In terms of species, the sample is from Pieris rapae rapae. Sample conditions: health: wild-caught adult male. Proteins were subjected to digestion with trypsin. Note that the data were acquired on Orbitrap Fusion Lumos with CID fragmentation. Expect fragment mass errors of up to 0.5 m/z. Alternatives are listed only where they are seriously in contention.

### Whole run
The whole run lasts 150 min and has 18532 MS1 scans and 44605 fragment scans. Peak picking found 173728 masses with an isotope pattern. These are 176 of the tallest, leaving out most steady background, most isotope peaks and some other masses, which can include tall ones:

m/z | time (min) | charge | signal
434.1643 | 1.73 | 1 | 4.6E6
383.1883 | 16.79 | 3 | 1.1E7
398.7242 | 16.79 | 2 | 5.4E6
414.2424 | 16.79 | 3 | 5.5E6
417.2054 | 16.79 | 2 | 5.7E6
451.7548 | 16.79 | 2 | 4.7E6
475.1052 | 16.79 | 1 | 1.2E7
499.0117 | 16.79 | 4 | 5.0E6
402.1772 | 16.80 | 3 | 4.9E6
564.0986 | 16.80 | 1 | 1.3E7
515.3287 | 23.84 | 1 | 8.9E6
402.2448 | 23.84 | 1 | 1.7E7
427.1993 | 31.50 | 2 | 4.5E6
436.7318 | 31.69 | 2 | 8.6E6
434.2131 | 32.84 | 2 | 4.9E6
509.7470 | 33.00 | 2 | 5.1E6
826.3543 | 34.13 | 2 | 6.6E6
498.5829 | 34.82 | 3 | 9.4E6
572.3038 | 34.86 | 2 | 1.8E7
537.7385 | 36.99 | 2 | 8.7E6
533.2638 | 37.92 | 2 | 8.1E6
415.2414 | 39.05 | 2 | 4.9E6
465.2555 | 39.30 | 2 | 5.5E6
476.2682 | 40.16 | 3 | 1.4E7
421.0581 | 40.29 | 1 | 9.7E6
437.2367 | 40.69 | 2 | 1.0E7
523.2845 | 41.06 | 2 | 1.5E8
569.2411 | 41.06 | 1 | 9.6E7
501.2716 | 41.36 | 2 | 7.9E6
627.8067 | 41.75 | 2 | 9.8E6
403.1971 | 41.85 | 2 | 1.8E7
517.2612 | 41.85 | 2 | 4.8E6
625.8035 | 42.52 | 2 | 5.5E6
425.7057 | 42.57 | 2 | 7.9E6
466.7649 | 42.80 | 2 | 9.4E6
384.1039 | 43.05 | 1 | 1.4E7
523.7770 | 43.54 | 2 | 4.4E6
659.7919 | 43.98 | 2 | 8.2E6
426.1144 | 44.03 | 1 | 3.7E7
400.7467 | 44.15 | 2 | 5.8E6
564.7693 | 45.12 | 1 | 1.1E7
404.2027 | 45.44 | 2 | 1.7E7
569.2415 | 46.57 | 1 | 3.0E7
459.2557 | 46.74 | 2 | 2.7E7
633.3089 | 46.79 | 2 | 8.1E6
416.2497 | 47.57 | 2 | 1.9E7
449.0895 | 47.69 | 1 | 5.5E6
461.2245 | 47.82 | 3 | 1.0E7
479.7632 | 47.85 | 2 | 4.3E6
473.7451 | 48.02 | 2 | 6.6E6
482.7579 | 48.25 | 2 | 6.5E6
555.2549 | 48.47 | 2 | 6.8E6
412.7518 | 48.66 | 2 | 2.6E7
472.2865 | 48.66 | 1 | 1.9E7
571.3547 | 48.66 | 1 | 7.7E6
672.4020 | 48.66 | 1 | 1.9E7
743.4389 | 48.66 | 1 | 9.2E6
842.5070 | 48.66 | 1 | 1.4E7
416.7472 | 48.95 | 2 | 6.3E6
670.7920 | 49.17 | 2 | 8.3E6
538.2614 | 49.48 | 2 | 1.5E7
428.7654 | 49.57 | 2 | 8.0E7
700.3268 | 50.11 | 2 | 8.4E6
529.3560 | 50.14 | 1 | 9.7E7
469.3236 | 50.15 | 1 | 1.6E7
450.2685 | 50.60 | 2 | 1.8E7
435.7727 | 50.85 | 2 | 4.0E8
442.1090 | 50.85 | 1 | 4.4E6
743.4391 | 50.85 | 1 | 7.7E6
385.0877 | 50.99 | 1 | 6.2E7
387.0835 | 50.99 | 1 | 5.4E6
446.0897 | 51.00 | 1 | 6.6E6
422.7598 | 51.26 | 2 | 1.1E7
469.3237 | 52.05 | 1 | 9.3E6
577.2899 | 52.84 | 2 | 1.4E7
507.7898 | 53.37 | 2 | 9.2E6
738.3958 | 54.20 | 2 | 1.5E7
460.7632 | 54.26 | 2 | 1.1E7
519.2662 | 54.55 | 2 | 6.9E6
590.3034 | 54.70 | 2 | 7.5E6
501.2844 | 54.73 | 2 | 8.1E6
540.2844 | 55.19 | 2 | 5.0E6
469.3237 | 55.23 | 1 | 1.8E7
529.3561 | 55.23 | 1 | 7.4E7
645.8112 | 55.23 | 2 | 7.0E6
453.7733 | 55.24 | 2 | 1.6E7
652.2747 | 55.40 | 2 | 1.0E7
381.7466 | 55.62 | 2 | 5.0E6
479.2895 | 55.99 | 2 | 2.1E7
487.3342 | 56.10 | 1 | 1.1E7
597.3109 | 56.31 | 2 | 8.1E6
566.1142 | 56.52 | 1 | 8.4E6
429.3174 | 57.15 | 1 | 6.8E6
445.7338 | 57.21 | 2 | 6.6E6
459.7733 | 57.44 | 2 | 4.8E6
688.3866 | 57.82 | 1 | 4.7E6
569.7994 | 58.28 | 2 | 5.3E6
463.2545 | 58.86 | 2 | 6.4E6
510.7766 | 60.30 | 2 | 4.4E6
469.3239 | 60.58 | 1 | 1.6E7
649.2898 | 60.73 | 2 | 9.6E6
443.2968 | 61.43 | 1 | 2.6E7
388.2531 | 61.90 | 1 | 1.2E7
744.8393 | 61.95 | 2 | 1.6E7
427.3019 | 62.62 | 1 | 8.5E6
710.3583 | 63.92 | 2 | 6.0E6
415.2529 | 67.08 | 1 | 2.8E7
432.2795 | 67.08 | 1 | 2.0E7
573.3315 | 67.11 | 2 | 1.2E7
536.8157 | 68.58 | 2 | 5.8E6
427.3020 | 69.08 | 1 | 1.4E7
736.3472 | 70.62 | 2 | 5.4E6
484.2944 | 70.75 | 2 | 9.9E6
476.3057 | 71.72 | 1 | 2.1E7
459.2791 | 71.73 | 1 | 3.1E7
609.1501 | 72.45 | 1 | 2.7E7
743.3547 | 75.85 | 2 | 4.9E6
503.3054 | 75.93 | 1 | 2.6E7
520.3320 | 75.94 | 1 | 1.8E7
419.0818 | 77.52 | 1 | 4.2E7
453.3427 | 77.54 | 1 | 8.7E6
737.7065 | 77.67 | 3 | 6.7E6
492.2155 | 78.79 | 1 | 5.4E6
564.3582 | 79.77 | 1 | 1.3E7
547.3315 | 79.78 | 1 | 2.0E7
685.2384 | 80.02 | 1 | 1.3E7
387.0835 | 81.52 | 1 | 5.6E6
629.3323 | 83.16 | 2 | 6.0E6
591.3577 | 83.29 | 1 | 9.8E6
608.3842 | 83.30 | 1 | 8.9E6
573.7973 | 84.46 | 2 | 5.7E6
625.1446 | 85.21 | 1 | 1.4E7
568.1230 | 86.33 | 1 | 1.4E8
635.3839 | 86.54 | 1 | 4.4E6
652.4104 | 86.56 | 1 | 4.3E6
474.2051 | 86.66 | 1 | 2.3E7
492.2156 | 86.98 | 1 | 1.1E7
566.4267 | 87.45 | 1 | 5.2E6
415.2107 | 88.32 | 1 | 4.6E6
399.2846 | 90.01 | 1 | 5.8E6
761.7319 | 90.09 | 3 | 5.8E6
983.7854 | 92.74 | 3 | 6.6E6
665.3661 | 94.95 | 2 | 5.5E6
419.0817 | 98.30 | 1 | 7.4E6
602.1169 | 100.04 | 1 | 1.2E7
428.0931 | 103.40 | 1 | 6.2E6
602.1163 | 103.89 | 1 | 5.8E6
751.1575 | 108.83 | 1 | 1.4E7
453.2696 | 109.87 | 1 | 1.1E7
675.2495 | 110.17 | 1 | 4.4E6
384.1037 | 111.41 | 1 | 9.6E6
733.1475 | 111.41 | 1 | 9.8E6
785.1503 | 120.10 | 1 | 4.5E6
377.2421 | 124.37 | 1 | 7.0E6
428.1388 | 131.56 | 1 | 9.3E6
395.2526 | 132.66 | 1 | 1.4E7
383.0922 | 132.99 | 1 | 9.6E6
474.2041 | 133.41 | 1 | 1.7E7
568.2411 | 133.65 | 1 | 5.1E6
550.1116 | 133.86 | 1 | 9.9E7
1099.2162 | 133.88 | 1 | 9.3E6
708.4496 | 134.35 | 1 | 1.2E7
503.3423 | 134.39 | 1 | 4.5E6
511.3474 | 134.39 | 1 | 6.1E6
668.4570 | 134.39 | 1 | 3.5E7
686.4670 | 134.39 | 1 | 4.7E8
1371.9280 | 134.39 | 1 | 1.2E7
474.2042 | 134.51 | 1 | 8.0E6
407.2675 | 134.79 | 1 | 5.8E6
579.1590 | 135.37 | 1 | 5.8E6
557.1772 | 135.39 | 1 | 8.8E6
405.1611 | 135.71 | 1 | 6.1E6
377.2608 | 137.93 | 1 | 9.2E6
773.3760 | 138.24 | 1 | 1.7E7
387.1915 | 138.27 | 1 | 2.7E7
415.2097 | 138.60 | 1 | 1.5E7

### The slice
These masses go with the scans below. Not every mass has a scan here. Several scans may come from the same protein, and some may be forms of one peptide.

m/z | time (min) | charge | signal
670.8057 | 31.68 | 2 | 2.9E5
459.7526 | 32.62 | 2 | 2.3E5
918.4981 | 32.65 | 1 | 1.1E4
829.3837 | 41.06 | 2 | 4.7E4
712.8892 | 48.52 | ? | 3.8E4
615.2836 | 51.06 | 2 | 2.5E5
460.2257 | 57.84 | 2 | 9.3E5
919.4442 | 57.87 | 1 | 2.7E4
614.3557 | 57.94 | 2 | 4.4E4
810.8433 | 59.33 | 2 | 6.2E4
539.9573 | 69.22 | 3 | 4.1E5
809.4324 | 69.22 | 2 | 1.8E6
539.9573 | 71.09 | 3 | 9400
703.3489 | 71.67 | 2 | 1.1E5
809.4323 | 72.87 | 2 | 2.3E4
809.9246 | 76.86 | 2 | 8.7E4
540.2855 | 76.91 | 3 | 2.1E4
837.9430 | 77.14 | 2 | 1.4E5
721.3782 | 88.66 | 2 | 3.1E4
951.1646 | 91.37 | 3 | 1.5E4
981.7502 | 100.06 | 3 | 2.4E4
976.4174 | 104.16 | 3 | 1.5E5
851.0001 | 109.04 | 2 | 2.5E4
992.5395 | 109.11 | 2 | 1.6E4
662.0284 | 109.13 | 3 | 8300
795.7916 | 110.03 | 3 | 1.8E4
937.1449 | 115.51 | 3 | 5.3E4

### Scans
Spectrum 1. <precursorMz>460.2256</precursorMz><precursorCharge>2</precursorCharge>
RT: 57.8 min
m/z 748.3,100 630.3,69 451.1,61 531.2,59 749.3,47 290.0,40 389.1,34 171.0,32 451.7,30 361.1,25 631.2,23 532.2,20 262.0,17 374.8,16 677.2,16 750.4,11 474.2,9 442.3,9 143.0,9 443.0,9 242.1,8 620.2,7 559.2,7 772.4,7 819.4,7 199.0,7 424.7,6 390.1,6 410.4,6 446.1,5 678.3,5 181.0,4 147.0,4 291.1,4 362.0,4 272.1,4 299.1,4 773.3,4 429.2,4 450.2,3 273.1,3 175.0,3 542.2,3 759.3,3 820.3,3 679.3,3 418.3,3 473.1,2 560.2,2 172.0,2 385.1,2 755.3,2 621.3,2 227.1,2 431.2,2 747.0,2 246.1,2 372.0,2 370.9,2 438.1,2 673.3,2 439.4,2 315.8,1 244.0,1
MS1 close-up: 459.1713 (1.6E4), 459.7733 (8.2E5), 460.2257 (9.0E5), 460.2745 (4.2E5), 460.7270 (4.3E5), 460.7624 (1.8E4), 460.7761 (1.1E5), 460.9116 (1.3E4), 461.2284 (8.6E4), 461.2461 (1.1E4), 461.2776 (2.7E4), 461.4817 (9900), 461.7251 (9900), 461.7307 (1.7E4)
Peak labels:
175.0  y1
262.0  a2
272.1  b2-18
290.0  b2
361.1  y2 or a3
389.1  b3
390.1  b3+i
446.1  b4
451.1  parent-18^2
474.2  y3
531.2  y4
532.2  y4+i
559.2  b5
560.2  b5+i
630.3  y5
631.2  y5+i
759.3  y6
Plausible peptides:
- C[+57.0215]EVGLWR (confidence 0.99)
Protein: BPTI/Kunitz inhibitor domain-containing protein (PIBRA_LOCUS3192, A0A9P0T557, Pieris brassicae)

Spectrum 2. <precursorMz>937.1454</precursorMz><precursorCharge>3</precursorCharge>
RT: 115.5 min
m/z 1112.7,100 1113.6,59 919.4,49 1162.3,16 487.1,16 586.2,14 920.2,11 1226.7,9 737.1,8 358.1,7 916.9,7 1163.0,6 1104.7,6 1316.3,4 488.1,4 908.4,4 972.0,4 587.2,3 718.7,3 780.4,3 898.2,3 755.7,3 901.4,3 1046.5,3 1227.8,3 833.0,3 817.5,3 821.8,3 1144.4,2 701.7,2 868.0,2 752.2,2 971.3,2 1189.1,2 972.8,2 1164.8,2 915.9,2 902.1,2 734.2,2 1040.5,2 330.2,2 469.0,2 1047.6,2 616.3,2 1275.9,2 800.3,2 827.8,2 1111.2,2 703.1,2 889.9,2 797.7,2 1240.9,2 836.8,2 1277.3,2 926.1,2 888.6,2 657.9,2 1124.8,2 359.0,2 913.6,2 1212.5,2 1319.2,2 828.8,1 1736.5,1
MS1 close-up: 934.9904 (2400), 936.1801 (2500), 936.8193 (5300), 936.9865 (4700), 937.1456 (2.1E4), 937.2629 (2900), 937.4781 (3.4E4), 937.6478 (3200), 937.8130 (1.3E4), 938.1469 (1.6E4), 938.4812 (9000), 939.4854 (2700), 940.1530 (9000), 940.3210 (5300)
Peak labels:
358.1  b3
359.0  b3+i
487.1  b4
586.2  b5
587.2  b5+i
901.4  y8
972.0  y19^2
1046.5  b10-18
1047.6  b10-18+i
1112.7  y22^2
1162.3  y23^2
1226.7  y24^2
Plausible peptides:
- [+42.0106]-TDVEVPNAPVLSGGAMDVNTALQEVLK (confidence 0.90)
Protein: 40S ribosomal protein S12 (PIBRA_LOCUS1438, A0A9P0X1Y3, Pieris brassicae)

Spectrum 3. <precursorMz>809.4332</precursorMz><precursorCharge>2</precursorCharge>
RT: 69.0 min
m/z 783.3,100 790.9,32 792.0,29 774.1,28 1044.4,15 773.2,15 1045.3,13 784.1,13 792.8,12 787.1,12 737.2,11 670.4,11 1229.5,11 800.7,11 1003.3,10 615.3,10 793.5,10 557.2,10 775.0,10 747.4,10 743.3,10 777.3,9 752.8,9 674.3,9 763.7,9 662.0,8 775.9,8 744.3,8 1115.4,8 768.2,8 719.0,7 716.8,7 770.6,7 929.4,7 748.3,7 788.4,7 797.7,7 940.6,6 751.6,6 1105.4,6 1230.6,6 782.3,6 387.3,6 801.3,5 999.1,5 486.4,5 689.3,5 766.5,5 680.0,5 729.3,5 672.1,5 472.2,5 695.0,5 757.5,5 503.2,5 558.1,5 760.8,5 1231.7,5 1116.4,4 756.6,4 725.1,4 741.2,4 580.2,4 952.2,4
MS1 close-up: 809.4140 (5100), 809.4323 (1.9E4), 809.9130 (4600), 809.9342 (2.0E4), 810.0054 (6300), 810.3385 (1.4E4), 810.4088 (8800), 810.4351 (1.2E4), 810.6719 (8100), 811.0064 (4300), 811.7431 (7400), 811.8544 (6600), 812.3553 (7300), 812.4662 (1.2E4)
Peak labels:
387.3  y3
486.4  y4
503.2  b4
557.2  b5-17
558.1  b5-17+i
615.3  y5
670.4  y12-18^2
689.3  b6
743.3  y6
800.7  parent-18^2
929.4  y8
1003.3  b9
1044.4  y9
1229.5  y11
1230.6  y11+i
Plausible peptides:
- FIQNADSVQEVVLR (confidence 0.99)
Protein: Uncharacterized protein (PMACD_LOCUS12394, A0A821VWA8, Pieris macdunnoughi)

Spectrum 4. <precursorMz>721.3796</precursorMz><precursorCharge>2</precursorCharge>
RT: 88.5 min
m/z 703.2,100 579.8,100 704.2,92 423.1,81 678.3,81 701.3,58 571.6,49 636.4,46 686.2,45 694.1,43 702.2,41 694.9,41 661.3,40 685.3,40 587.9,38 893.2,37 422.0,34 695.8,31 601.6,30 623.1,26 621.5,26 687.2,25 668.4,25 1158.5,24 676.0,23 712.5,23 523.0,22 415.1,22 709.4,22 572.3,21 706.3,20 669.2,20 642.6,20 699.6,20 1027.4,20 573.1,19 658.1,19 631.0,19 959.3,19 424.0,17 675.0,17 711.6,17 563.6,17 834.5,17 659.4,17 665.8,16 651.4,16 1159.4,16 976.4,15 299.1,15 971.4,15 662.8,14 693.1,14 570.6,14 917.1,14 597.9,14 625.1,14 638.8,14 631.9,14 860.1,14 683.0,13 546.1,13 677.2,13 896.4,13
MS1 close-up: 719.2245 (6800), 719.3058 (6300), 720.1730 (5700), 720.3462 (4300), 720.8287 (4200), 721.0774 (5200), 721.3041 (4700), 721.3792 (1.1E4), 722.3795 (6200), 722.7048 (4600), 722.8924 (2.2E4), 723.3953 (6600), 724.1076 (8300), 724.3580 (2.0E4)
Peak labels:
415.1  y4
546.1  y5
579.8  y10^2
636.4  y11^2 or b6-18
659.4  y6
693.1  y12^2
712.5  parent-18^2
896.4  b8
1027.4  b9
1158.5  y10
1159.4  y10+i
Plausible peptides:
- GILPLC[+57.0215]ELMPNGK (confidence 0.98)
Protein: Cytosol aminopeptidase (PMACD_LOCUS605, A0A821LFF9, Pieris macdunnoughi)

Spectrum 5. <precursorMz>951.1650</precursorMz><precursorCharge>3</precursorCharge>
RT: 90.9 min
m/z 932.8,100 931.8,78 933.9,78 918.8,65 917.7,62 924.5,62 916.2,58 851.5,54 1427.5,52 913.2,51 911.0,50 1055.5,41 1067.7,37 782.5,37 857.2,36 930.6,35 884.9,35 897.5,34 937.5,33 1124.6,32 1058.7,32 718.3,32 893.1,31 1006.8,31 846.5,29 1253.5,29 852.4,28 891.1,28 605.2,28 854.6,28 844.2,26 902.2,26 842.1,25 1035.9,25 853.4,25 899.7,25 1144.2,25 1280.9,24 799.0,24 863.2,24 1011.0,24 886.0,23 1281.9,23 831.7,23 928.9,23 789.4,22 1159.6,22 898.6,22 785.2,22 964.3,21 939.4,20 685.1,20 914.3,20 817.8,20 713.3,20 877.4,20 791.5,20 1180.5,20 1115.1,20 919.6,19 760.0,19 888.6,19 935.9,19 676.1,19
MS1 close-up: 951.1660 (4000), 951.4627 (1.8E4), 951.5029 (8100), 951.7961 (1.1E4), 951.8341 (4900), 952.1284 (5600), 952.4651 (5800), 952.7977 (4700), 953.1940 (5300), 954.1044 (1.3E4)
Peak labels:
605.2  y6
718.3  y7
782.5  b8
831.7  y8
913.2  y26^3
1011.0  b19^2
1035.9  y19^2
1067.7  b20^2
1115.1  b21-18^2
1159.6  y12
1253.5  b24^2
Plausible peptides:
- DKGLVLGVYYNENVQGEAAILTASAQK (confidence 0.85)
- another sequence or form (confidence 0.15)
Protein: Cytosol aminopeptidase (PMACD_LOCUS605, A0A821LFF9, Pieris macdunnoughi)

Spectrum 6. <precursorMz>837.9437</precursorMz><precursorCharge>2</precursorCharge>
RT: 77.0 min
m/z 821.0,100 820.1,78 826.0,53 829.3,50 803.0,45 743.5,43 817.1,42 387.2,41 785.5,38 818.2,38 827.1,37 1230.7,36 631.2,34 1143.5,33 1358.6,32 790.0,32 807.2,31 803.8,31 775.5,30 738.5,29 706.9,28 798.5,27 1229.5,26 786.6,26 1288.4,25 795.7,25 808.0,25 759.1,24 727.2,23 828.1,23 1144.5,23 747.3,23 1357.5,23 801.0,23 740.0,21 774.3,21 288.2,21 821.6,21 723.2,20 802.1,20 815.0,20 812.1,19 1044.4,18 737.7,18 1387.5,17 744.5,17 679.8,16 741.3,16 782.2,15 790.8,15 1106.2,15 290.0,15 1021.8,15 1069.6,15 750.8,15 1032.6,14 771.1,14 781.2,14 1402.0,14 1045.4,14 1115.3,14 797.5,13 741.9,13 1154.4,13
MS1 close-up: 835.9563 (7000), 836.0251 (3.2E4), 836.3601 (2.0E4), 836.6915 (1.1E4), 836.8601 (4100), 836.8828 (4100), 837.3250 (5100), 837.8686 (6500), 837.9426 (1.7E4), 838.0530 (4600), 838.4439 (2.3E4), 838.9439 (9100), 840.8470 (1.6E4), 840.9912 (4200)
Peak labels:
288.2  y2
290.0  a2
387.2  y3
631.2  b5
743.5  y6
744.5  y6+i
829.3  parent-18^2
1044.4  y9
1045.4  y9+i
1115.3  y10
1229.5  y11
1288.4  b11
1357.5  y12
1387.5  b12
Plausible peptides:
- [+57.0215]-FIQNADSVQEVVLR (confidence 0.40)
- another sequence or form (confidence 0.60)
Protein: Uncharacterized protein (PMACD_LOCUS12394, A0A821VWA8, Pieris macdunnoughi), if the peptide is right

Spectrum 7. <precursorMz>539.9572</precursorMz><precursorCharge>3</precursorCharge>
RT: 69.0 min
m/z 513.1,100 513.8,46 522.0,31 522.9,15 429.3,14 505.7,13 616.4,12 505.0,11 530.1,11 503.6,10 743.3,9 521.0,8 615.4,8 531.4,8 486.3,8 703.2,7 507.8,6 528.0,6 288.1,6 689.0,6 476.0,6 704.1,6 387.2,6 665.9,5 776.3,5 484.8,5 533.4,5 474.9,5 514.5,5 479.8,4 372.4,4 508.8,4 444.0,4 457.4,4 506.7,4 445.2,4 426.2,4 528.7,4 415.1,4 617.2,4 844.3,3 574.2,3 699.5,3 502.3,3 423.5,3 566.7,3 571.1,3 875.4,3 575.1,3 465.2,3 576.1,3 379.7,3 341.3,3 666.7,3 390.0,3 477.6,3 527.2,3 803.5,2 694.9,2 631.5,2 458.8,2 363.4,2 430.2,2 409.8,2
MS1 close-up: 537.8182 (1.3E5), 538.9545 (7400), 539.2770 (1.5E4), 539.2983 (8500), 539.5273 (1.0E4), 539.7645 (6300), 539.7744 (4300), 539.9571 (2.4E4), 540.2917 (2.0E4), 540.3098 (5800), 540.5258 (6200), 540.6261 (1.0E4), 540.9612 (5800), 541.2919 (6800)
Same neutral mass as scan 3, at another charge and at about the same time. Recurring here: scan 3's y3, y4 and y6.
Peak labels:
288.1  y2
387.2  y3
429.3  b8-18^2
465.2  y8^2
486.3  y4
513.8  y9-18^2
574.2  b5
616.4  b11^2
743.3  y6
776.3  b7
875.4  b8
Plausible peptides:
- FIQNADSVQEVVLR (confidence 0.99)
Protein: Uncharacterized protein (PMACD_LOCUS12394, A0A821VWA8, Pieris macdunnoughi)

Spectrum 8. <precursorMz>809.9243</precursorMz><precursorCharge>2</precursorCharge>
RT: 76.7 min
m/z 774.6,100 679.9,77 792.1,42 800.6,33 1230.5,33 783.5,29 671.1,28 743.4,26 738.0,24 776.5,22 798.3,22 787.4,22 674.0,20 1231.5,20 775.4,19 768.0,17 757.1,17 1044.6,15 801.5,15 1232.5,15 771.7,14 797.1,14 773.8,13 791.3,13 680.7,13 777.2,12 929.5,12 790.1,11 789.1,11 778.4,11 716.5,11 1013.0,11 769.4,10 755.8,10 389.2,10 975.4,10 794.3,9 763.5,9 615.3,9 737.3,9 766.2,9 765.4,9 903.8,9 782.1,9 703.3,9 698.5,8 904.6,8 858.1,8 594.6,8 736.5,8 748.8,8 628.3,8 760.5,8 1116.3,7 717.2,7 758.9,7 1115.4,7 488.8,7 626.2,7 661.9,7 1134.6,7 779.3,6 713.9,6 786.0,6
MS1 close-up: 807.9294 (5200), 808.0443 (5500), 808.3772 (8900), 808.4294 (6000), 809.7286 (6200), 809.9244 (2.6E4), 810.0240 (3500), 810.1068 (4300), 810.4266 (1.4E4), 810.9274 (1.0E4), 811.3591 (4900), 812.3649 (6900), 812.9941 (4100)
Against scan 3, the neutral mass is about 0.98 Da heavier. The peaks in common include that scan's y5, y6, y8 and y9.
Peak labels:
389.2  b3
615.3  y5
679.9  y12^2
736.5  y13^2
743.4  y6
777.2  b7
800.6  parent-18^2
929.5  y8
1044.6  y9
1116.3  b10-17
1230.5  y11
1231.5  y11+i
Plausible peptides:
- FIQN[+0.9840]ADSVQEVVLR (confidence 0.95)
Protein: Uncharacterized protein (PMACD_LOCUS12394, A0A821VWA8, Pieris macdunnoughi)

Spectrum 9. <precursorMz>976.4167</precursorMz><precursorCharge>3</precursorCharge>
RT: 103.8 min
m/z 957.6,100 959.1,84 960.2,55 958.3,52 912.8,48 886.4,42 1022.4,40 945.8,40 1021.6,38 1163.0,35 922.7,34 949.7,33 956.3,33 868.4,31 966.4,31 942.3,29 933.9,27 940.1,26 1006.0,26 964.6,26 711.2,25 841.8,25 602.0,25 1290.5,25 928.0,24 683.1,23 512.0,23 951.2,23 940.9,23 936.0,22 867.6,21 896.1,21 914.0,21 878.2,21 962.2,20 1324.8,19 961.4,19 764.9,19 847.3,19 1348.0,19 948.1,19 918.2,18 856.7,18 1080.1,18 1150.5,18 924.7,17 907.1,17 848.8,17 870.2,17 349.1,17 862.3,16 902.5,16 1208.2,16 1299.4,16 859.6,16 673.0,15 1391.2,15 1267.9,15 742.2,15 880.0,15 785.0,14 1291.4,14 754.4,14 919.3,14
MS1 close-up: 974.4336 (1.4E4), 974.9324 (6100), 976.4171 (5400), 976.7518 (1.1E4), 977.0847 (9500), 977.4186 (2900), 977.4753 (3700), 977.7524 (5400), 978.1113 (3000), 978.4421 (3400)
Peak labels:
349.1  y3
512.0  y4
847.3  b14-18^2
856.7  b14^2
886.4  y7
957.6  y8
1021.6  b17^2
1080.1  y17^2
1299.4  y21^2
Plausible peptides:
- GC[+57.0215]LPNLNMFQDEYEC[+57.0215]VATC[+57.0215]IYSSR (confidence 0.90)
Protein: BPTI/Kunitz inhibitor domain-containing protein (PIBRA_LOCUS3192, A0A9P0T557, Pieris brassicae)

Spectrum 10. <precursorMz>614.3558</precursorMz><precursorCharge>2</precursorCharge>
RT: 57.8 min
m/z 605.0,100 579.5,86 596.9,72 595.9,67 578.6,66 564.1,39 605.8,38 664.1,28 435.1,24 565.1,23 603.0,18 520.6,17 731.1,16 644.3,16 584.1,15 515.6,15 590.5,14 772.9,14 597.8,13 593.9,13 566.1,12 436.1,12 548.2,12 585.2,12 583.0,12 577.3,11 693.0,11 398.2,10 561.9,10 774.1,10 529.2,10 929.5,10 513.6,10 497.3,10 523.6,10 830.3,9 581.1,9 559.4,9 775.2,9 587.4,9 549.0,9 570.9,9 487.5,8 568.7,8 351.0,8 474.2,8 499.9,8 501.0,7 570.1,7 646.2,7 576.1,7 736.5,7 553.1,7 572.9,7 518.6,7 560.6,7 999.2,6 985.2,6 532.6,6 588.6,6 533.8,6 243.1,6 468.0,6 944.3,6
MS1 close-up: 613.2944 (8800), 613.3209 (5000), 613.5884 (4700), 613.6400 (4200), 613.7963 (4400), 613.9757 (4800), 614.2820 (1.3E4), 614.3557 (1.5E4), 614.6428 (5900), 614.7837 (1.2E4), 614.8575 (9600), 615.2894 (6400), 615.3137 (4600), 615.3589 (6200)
Peak labels:
398.2  b4
474.2  y4
497.3  b5
529.2  y10^2
570.1  y5-17
584.1  b6
587.4  y5
605.0  parent-18^2
644.3  y6
731.1  y7
736.5  b8-18
830.3  y8
929.5  y9
Plausible peptides:
- VAQVVSGLEVAR (confidence 0.99)
Protein: C-1-tetrahydrofolate synthase, cytoplasmic (PMACD_LOCUS1666, A0A821MJF7, Pieris macdunnoughi)

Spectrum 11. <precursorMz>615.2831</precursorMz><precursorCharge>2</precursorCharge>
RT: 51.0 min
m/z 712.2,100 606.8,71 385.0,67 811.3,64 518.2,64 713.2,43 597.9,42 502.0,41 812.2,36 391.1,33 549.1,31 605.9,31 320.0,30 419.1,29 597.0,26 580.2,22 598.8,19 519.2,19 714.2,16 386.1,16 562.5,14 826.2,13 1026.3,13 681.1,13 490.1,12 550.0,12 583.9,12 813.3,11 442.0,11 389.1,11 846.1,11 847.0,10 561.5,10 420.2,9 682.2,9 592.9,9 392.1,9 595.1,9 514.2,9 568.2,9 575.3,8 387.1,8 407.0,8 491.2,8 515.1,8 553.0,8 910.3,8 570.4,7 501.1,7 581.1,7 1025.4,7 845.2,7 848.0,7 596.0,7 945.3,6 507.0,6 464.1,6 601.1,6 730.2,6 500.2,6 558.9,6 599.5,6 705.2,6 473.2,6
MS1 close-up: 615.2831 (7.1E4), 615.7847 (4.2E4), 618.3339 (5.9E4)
Peak labels:
320.0  b3
389.1  y4
391.1  a4
419.1  b4
420.2  b4+i
500.2  b5-18
518.2  b5
519.2  b5+i
549.1  y5
550.0  y5+i
605.9  parent-18^2
681.1  b6
712.2  y6
713.2  y6+i
811.3  y7
812.2  y7+i
910.3  y8
1025.4  y9
1026.3  b9
Plausible peptides:
- FGDVVYC[+57.0215]ANGK (confidence 0.99)
Protein: Cytosol aminopeptidase (PMACD_LOCUS605, A0A821LFF9, Pieris macdunnoughi)

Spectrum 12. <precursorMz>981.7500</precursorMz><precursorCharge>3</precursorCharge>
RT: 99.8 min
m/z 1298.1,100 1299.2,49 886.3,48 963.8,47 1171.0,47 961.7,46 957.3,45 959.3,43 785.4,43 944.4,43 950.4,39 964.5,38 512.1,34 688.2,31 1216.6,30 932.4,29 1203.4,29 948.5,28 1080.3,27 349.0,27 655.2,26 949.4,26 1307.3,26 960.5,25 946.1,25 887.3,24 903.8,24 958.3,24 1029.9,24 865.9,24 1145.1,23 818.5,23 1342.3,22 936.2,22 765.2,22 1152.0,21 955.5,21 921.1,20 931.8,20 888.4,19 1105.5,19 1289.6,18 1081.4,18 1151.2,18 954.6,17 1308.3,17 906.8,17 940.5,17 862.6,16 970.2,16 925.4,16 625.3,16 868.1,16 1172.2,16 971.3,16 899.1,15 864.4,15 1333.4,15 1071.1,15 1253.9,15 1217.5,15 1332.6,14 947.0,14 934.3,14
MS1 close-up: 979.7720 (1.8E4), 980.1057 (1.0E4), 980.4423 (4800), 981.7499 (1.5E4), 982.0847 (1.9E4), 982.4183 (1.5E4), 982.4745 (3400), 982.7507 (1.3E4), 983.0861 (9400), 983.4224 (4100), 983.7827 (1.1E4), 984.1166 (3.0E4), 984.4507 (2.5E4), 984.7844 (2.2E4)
Relative to scan 9, the neutral mass is about 16.00 Da heavier. Recurring here: scan 9's y3, y4, y7 and y8. Shifted by that mass, divided by the ion's charge: scan 9's b14^2 to 864.4.
Peak labels:
349.0  y3
512.1  y4
625.3  y5
655.2  b6
785.4  y6
864.4  b14^2
886.3  y7
887.3  y7+i
944.4  b15^2
957.3  y8
958.3  y8+i
1080.3  b18^2
1145.1  y18^2
1216.6  b20^2 or y10
1298.1  b21^2
1332.6  b22-18^2
Plausible peptides:
- GC[+57.0215]LPNLNM[+15.9949]FQDEYEC[+57.0215]VATC[+57.0215]IYSSR (confidence 0.90)
Protein: BPTI/Kunitz inhibitor domain-containing protein (PIBRA_LOCUS3192, A0A9P0T557, Pieris brassicae)

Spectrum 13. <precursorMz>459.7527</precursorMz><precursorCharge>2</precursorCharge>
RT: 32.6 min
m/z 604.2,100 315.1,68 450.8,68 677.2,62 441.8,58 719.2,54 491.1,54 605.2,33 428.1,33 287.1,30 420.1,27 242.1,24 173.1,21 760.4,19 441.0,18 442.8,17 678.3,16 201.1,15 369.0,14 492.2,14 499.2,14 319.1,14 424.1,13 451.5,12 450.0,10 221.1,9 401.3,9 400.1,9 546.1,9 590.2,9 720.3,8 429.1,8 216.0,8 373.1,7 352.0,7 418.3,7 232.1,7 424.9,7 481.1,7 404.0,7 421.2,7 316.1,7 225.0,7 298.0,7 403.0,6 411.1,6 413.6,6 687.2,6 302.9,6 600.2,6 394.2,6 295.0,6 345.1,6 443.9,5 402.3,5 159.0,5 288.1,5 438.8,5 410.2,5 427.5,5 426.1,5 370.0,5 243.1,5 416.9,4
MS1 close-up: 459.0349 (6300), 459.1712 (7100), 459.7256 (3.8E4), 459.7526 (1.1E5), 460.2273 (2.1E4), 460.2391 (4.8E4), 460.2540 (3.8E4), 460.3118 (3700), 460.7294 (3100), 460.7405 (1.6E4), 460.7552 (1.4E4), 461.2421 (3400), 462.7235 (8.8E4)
Peak labels:
159.0  b2
216.0  b3
232.1  y2
315.1  b4
319.1  y3
400.1  a5
403.0  y4-17
410.2  b5-18
420.1  y4
421.2  y4+i
428.1  b5
429.1  b5+i
450.8  parent-18^2
481.1  b6-18
491.1  y5
492.2  y5+i
499.2  b6
600.2  b7
604.2  y6
605.2  y6+i
687.2  b8
760.4  y8
Plausible peptides:
- SAGVIATSGR (confidence 0.99)
Protein: Uncharacterized protein (PMACD_LOCUS12394, A0A821VWA8, Pieris macdunnoughi)

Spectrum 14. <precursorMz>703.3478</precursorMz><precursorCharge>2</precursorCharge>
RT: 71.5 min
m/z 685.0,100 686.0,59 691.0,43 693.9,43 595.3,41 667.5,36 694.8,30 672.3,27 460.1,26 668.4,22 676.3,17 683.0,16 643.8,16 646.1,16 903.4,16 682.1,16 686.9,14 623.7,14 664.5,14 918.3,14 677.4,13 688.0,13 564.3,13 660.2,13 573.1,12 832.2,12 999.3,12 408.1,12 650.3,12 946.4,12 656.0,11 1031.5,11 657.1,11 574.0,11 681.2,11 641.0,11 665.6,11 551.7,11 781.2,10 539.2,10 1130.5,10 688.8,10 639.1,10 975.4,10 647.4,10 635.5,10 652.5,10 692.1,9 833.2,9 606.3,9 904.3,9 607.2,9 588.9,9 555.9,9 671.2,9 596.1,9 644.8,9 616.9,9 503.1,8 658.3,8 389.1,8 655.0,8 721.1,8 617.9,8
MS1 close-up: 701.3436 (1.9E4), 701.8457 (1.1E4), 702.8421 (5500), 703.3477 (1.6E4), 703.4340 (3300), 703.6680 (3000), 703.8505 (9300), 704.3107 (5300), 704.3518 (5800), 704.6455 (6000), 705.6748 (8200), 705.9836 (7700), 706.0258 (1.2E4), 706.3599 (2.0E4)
Peak labels:
389.1  y3
460.1  y4
503.1  b6
551.7  y11^2
573.1  y5
672.3  y6
693.9  parent-18^2
832.2  y7
903.4  y8
904.3  y8+i
946.4  b10
999.3  b11-18
1031.5  y10
1130.5  b12
Plausible peptides:
- GDMAGAAC[+57.0215]VLAITR (confidence 0.99)
Protein: Cytosol aminopeptidase (PMACD_LOCUS605, A0A821LFF9, Pieris macdunnoughi)

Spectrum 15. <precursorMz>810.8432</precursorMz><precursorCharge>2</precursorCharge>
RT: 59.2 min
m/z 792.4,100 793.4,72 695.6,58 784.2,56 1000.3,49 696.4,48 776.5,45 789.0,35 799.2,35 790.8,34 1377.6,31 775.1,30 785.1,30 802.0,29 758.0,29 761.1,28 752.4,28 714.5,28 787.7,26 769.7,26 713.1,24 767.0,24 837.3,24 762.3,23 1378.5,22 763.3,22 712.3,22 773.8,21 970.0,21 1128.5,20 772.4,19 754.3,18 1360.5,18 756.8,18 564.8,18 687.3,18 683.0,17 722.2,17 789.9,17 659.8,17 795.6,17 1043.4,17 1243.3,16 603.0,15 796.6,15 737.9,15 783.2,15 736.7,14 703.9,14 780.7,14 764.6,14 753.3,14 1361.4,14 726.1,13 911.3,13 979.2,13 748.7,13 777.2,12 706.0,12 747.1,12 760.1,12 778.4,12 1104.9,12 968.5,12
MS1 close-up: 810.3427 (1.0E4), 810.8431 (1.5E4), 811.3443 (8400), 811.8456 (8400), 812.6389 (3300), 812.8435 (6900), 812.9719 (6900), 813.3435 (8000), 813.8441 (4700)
Peak labels:
564.8  y9^2
603.0  b5-18
695.6  y11^2
722.2  y6
784.2  b6
785.1  b6+i
802.0  parent-18^2
837.3  y7
1000.3  y8
1128.5  y9
1243.3  y10
1360.5  b11-17
1361.4  b11-17+i
1377.6  b11
1378.5  b11+i
Plausible peptides:
- TEFDQYDNSNYPK (confidence 0.99)
Protein: Uncharacterized protein (PMACD_LOCUS12394, A0A821VWA8, Pieris macdunnoughi)

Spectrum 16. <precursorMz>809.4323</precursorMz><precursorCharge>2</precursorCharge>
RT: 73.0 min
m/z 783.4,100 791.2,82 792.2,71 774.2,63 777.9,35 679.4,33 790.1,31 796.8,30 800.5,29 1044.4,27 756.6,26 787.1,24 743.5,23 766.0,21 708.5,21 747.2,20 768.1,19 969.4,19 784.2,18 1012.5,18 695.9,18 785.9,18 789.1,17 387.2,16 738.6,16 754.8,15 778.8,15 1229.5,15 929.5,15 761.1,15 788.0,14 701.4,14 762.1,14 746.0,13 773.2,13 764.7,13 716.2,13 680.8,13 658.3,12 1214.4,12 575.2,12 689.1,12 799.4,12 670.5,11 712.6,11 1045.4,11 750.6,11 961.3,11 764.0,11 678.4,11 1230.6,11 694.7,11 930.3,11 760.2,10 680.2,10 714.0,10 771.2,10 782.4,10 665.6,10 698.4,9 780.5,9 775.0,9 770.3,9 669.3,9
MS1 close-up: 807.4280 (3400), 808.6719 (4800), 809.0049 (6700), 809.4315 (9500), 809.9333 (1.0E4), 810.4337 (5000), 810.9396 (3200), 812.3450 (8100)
The same precursor as scan 3, but 4 min later. Recurring here: scan 3's y3, y6, y8, y9 and y11.
Peak labels:
387.2  y3
679.4  y12^2
743.5  y6
800.5  parent-18^2
929.5  y8
930.3  y8+i
1044.4  y9
1045.4  y9+i
1229.5  y11
1230.6  y11+i
Plausible peptides:
- FIQNADSVQEVVLR (confidence 0.90)
Protein: Uncharacterized protein (PMACD_LOCUS12394, A0A821VWA8, Pieris macdunnoughi)

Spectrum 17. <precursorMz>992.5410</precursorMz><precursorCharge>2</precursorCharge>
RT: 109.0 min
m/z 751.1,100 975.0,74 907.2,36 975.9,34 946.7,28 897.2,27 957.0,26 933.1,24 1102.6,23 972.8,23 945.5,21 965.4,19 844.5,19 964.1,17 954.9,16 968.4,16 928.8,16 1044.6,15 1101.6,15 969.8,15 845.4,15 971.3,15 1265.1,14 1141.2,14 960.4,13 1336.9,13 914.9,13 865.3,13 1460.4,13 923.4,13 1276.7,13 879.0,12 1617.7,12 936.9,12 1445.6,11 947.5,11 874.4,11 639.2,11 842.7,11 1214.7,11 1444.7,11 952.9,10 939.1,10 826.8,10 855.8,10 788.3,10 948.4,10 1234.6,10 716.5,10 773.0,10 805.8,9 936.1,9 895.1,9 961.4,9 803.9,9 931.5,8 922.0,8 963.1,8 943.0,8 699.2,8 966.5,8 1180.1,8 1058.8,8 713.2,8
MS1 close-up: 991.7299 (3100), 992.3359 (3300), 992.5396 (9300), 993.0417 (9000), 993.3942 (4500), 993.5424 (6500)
Peak labels:
716.5  y6
844.5  y8
865.3  b9-18
907.2  y18^2
923.4  b10-17
945.5  y9
964.1  y19^2
1044.6  y10
1101.6  y11
1214.7  y12
1444.7  y14
1445.6  y14+i
Plausible peptides:
- GNPVTADDLGVTGALMVLLK (confidence 0.90)
Protein: C-1-tetrahydrofolate synthase, cytoplasmic (PMACD_LOCUS1666, A0A821MJF7, Pieris macdunnoughi)

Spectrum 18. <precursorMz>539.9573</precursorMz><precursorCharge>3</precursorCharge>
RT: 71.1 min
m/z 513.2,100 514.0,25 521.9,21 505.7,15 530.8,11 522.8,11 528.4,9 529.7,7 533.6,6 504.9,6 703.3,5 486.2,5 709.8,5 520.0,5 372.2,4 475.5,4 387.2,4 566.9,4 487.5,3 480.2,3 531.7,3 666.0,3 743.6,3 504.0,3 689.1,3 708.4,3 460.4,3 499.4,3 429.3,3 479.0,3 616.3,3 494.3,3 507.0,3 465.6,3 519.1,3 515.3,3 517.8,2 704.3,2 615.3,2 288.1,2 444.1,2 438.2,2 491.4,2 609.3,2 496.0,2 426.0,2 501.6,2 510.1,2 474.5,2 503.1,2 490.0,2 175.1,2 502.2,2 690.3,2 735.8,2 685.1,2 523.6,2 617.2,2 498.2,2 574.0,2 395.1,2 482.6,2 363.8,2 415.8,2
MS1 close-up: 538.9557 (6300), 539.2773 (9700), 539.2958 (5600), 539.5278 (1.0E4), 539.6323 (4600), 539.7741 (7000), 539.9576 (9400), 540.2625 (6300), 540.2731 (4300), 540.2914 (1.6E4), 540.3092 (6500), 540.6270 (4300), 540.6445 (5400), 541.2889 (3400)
Peak labels:
288.1  y2
387.2  y3
689.1  b6
Plausible peptides:
- FIQNADSVQEVVLR (confidence 0.99)
Protein: Uncharacterized protein (PMACD_LOCUS12394, A0A821VWA8, Pieris macdunnoughi)

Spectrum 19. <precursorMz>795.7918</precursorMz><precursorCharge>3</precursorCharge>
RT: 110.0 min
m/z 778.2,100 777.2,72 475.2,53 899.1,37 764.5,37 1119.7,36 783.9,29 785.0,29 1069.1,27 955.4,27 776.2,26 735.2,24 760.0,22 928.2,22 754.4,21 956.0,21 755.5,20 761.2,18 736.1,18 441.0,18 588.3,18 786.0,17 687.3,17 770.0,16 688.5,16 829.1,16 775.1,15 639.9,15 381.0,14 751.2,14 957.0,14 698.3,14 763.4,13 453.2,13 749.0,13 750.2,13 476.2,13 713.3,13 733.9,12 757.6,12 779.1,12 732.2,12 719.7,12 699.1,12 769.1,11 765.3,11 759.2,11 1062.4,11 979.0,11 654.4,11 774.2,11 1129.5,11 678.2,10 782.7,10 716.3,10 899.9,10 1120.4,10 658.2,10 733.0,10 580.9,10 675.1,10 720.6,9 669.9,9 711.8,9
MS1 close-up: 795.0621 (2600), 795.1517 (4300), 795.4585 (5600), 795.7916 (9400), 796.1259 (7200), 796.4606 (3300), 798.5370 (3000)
Peak labels:
475.2  y4
476.2  y4+i
588.3  y5
687.3  y6
899.1  b17^2
1069.1  b20^2
1119.7  b21^2
Plausible peptides:
- LTTIQGSLVEDVSLIQVLNITK selected as M+1 (confidence 0.75)
- another sequence or form (confidence 0.25)
Protein: AAA+ ATPase domain-containing protein (PMACD_LOCUS3032, A0A821NVF4, Pieris macdunnoughi), if the peptide is right

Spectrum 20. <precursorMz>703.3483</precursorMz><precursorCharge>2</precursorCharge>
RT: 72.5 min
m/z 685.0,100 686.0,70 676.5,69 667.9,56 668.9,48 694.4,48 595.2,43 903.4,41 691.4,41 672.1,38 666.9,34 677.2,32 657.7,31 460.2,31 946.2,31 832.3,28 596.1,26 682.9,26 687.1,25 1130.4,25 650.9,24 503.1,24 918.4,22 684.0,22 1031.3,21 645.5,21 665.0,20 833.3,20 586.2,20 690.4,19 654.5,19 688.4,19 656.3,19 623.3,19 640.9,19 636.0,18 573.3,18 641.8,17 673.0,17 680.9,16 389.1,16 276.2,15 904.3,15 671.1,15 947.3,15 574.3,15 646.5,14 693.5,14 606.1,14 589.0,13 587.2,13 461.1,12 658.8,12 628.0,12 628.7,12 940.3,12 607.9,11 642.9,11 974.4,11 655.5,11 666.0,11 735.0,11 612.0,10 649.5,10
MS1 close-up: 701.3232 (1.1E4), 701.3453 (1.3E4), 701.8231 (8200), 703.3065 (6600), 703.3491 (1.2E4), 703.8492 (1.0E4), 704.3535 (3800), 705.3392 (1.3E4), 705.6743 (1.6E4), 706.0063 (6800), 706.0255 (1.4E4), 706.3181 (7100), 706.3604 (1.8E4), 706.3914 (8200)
Same precursor as scan 14. The peaks in common include scan 14's b12, y3, y4, y5, y6, y7, y8 and y10.
Peak labels:
389.1  y3
460.2  y4
461.1  y4+i
503.1  b6
573.3  y5
672.1  y6
673.0  y6+i
694.4  parent-18^2
832.3  y7
903.4  y8
904.3  y8+i
946.2  b10
947.3  b10+i
974.4  y9
1031.3  y10
1130.4  b12
Plausible peptides:
- GDMAGAAC[+57.0215]VLAITR (confidence 0.99)
Protein: Cytosol aminopeptidase (PMACD_LOCUS605, A0A821LFF9, Pieris macdunnoughi)

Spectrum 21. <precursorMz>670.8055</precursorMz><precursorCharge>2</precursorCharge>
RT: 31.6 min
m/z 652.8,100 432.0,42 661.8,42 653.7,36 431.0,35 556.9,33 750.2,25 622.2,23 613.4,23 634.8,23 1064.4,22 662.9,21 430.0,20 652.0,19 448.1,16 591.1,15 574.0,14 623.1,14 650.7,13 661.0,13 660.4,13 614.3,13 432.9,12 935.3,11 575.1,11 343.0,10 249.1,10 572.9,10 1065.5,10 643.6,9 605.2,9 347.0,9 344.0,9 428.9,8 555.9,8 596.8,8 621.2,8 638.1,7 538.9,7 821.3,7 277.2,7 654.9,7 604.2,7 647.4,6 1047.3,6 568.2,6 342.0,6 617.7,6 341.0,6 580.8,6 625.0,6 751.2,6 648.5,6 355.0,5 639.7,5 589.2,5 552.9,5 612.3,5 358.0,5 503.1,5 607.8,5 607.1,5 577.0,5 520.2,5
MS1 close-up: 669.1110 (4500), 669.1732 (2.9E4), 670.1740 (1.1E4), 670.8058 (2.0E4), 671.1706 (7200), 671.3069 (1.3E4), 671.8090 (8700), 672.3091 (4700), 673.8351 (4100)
Peak labels:
249.1  a2
277.2  b2
347.0  y3
430.0  y4-18
431.0  y4-17
448.1  y4
503.1  b4-17
520.2  b4
589.2  y11^2
591.1  b5
661.8  parent-18^2
750.2  y7
751.2  y7+i
821.3  y8
935.3  y9
1047.3  y10-17
1064.4  y10
1065.5  y10+i
Plausible peptides:
- YIENASSQTGDR (confidence 0.99)
Protein: Cytosol aminopeptidase (PMACD_LOCUS605, A0A821LFF9, Pieris macdunnoughi)

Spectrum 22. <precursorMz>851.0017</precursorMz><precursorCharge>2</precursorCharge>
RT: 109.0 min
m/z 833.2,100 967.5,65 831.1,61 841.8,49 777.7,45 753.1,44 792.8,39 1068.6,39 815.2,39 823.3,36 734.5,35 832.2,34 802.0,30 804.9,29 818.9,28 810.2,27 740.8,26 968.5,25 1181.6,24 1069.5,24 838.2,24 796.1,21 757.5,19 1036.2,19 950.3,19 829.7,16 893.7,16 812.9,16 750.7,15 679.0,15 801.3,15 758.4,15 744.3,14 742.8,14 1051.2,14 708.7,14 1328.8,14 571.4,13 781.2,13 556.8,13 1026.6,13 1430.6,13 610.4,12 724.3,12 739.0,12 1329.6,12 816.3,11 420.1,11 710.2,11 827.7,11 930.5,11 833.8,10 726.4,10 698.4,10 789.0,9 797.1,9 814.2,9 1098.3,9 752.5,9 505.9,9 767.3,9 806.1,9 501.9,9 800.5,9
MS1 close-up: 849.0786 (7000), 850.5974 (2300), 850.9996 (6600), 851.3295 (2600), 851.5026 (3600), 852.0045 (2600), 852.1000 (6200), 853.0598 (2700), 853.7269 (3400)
Peak labels:
571.4  y5
734.5  b7
757.5  y6
800.5  y14^2
831.1  b8
832.2  b8+i
841.8  parent-18^2
967.5  y8
968.5  y8+i
1068.6  y9
1069.5  y9+i
1181.6  y10
1328.8  y11
1329.6  y11+i
Plausible peptides:
- TGLTFITPLWLPTIK (confidence 0.99)
Protein: AAA+ ATPase domain-containing protein (PMACD_LOCUS3032, A0A821NVF4, Pieris macdunnoughi)

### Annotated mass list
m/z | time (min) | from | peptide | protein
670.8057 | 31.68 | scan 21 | YIENASSQTGDR | Cytosol aminopeptidase (A0A821LFF9)
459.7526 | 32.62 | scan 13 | SAGVIATSGR | Uncharacterized protein (A0A821VWA8)
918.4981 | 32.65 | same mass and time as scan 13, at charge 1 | SAGVIATSGR | Uncharacterized protein (A0A821VWA8)
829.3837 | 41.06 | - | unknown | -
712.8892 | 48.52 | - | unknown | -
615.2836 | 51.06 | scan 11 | FGDVVYC[+57.0215]ANGK | Cytosol aminopeptidase (A0A821LFF9)
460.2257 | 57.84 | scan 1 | C[+57.0215]EVGLWR | BPTI/Kunitz inhibitor domain-containing protein (A0A9P0T557)
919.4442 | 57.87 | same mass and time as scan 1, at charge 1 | C[+57.0215]EVGLWR | BPTI/Kunitz inhibitor domain-containing protein (A0A9P0T557)
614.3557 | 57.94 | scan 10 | VAQVVSGLEVAR | C-1-tetrahydrofolate synthase, cytoplasmic (A0A821MJF7)
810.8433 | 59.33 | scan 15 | TEFDQYDNSNYPK | Uncharacterized protein (A0A821VWA8)
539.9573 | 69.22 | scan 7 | FIQNADSVQEVVLR | Uncharacterized protein (A0A821VWA8)
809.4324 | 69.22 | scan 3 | FIQNADSVQEVVLR | Uncharacterized protein (A0A821VWA8)
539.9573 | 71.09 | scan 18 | FIQNADSVQEVVLR | Uncharacterized protein (A0A821VWA8)
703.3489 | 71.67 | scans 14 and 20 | GDMAGAAC[+57.0215]VLAITR | Cytosol aminopeptidase (A0A821LFF9)
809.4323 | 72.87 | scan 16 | FIQNADSVQEVVLR | Uncharacterized protein (A0A821VWA8)
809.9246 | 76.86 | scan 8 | FIQN[+0.9840]ADSVQEVVLR | Uncharacterized protein (A0A821VWA8)
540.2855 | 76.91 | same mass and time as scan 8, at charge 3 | FIQN[+0.9840]ADSVQEVVLR | Uncharacterized protein (A0A821VWA8)
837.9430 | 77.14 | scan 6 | [+57.0215]-FIQNADSVQEVVLR (only a guess) | Uncharacterized protein (A0A821VWA8), if the peptide is right
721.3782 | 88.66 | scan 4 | GILPLC[+57.0215]ELMPNGK | Cytosol aminopeptidase (A0A821LFF9)
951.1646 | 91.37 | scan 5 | DKGLVLGVYYNENVQGEAAILTASAQK | Cytosol aminopeptidase (A0A821LFF9)
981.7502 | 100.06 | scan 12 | GC[+57.0215]LPNLNM[+15.9949]FQDEYEC[+57.0215]VATC[+57.0215]IYSSR | BPTI/Kunitz inhibitor domain-containing protein (A0A9P0T557)
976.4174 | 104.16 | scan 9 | GC[+57.0215]LPNLNMFQDEYEC[+57.0215]VATC[+57.0215]IYSSR | BPTI/Kunitz inhibitor domain-containing protein (A0A9P0T557)
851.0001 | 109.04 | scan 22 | TGLTFITPLWLPTIK | AAA+ ATPase domain-containing protein (A0A821NVF4)
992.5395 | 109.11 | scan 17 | GNPVTADDLGVTGALMVLLK | C-1-tetrahydrofolate synthase, cytoplasmic (A0A821MJF7)
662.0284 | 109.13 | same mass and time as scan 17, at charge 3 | GNPVTADDLGVTGALMVLLK | C-1-tetrahydrofolate synthase, cytoplasmic (A0A821MJF7)
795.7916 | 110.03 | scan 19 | LTTIQGSLVEDVSLIQVLNITK selected as M+1 (uncertain) | AAA+ ATPase domain-containing protein (A0A821NVF4), if the peptide is right
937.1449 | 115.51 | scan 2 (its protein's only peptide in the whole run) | [+42.0106]-TDVEVPNAPVLSGGAMDVNTALQEVLK | 40S ribosomal protein S12 (A0A9P0X1Y3) (rests on one peptide)

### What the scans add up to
- Scans 1, 9 and 12: 2 peptides of BPTI/Kunitz inhibitor domain-containing protein (PIBRA_LOCUS3192, A0A9P0T557, Pieris brassicae). These scans cover residues 10-40 of its 111 residues.
- Scans 3, 7, 8, 13, 15, 16 and 18: 3 peptides of Uncharacterized protein (PMACD_LOCUS12394, A0A821VWA8, Pieris macdunnoughi). These scans cover residues 156-169 and 180-202 of its 217 residues. Scan 6 may belong here too.
- Scans 4, 5, 11, 14, 20 and 21: 5 peptides of Cytosol aminopeptidase (PMACD_LOCUS605, A0A821LFF9, Pieris macdunnoughi). These scans cover residues 42-68, 314-327, 340-352, 356-366 and 427-438 of its 531 residues.
- Scans 10 and 17: 2 peptides of C-1-tetrahydrofolate synthase, cytoplasmic (PMACD_LOCUS1666, A0A821MJF7, Pieris macdunnoughi). These scans cover residues 2-13 and 595-614 of its 933 residues.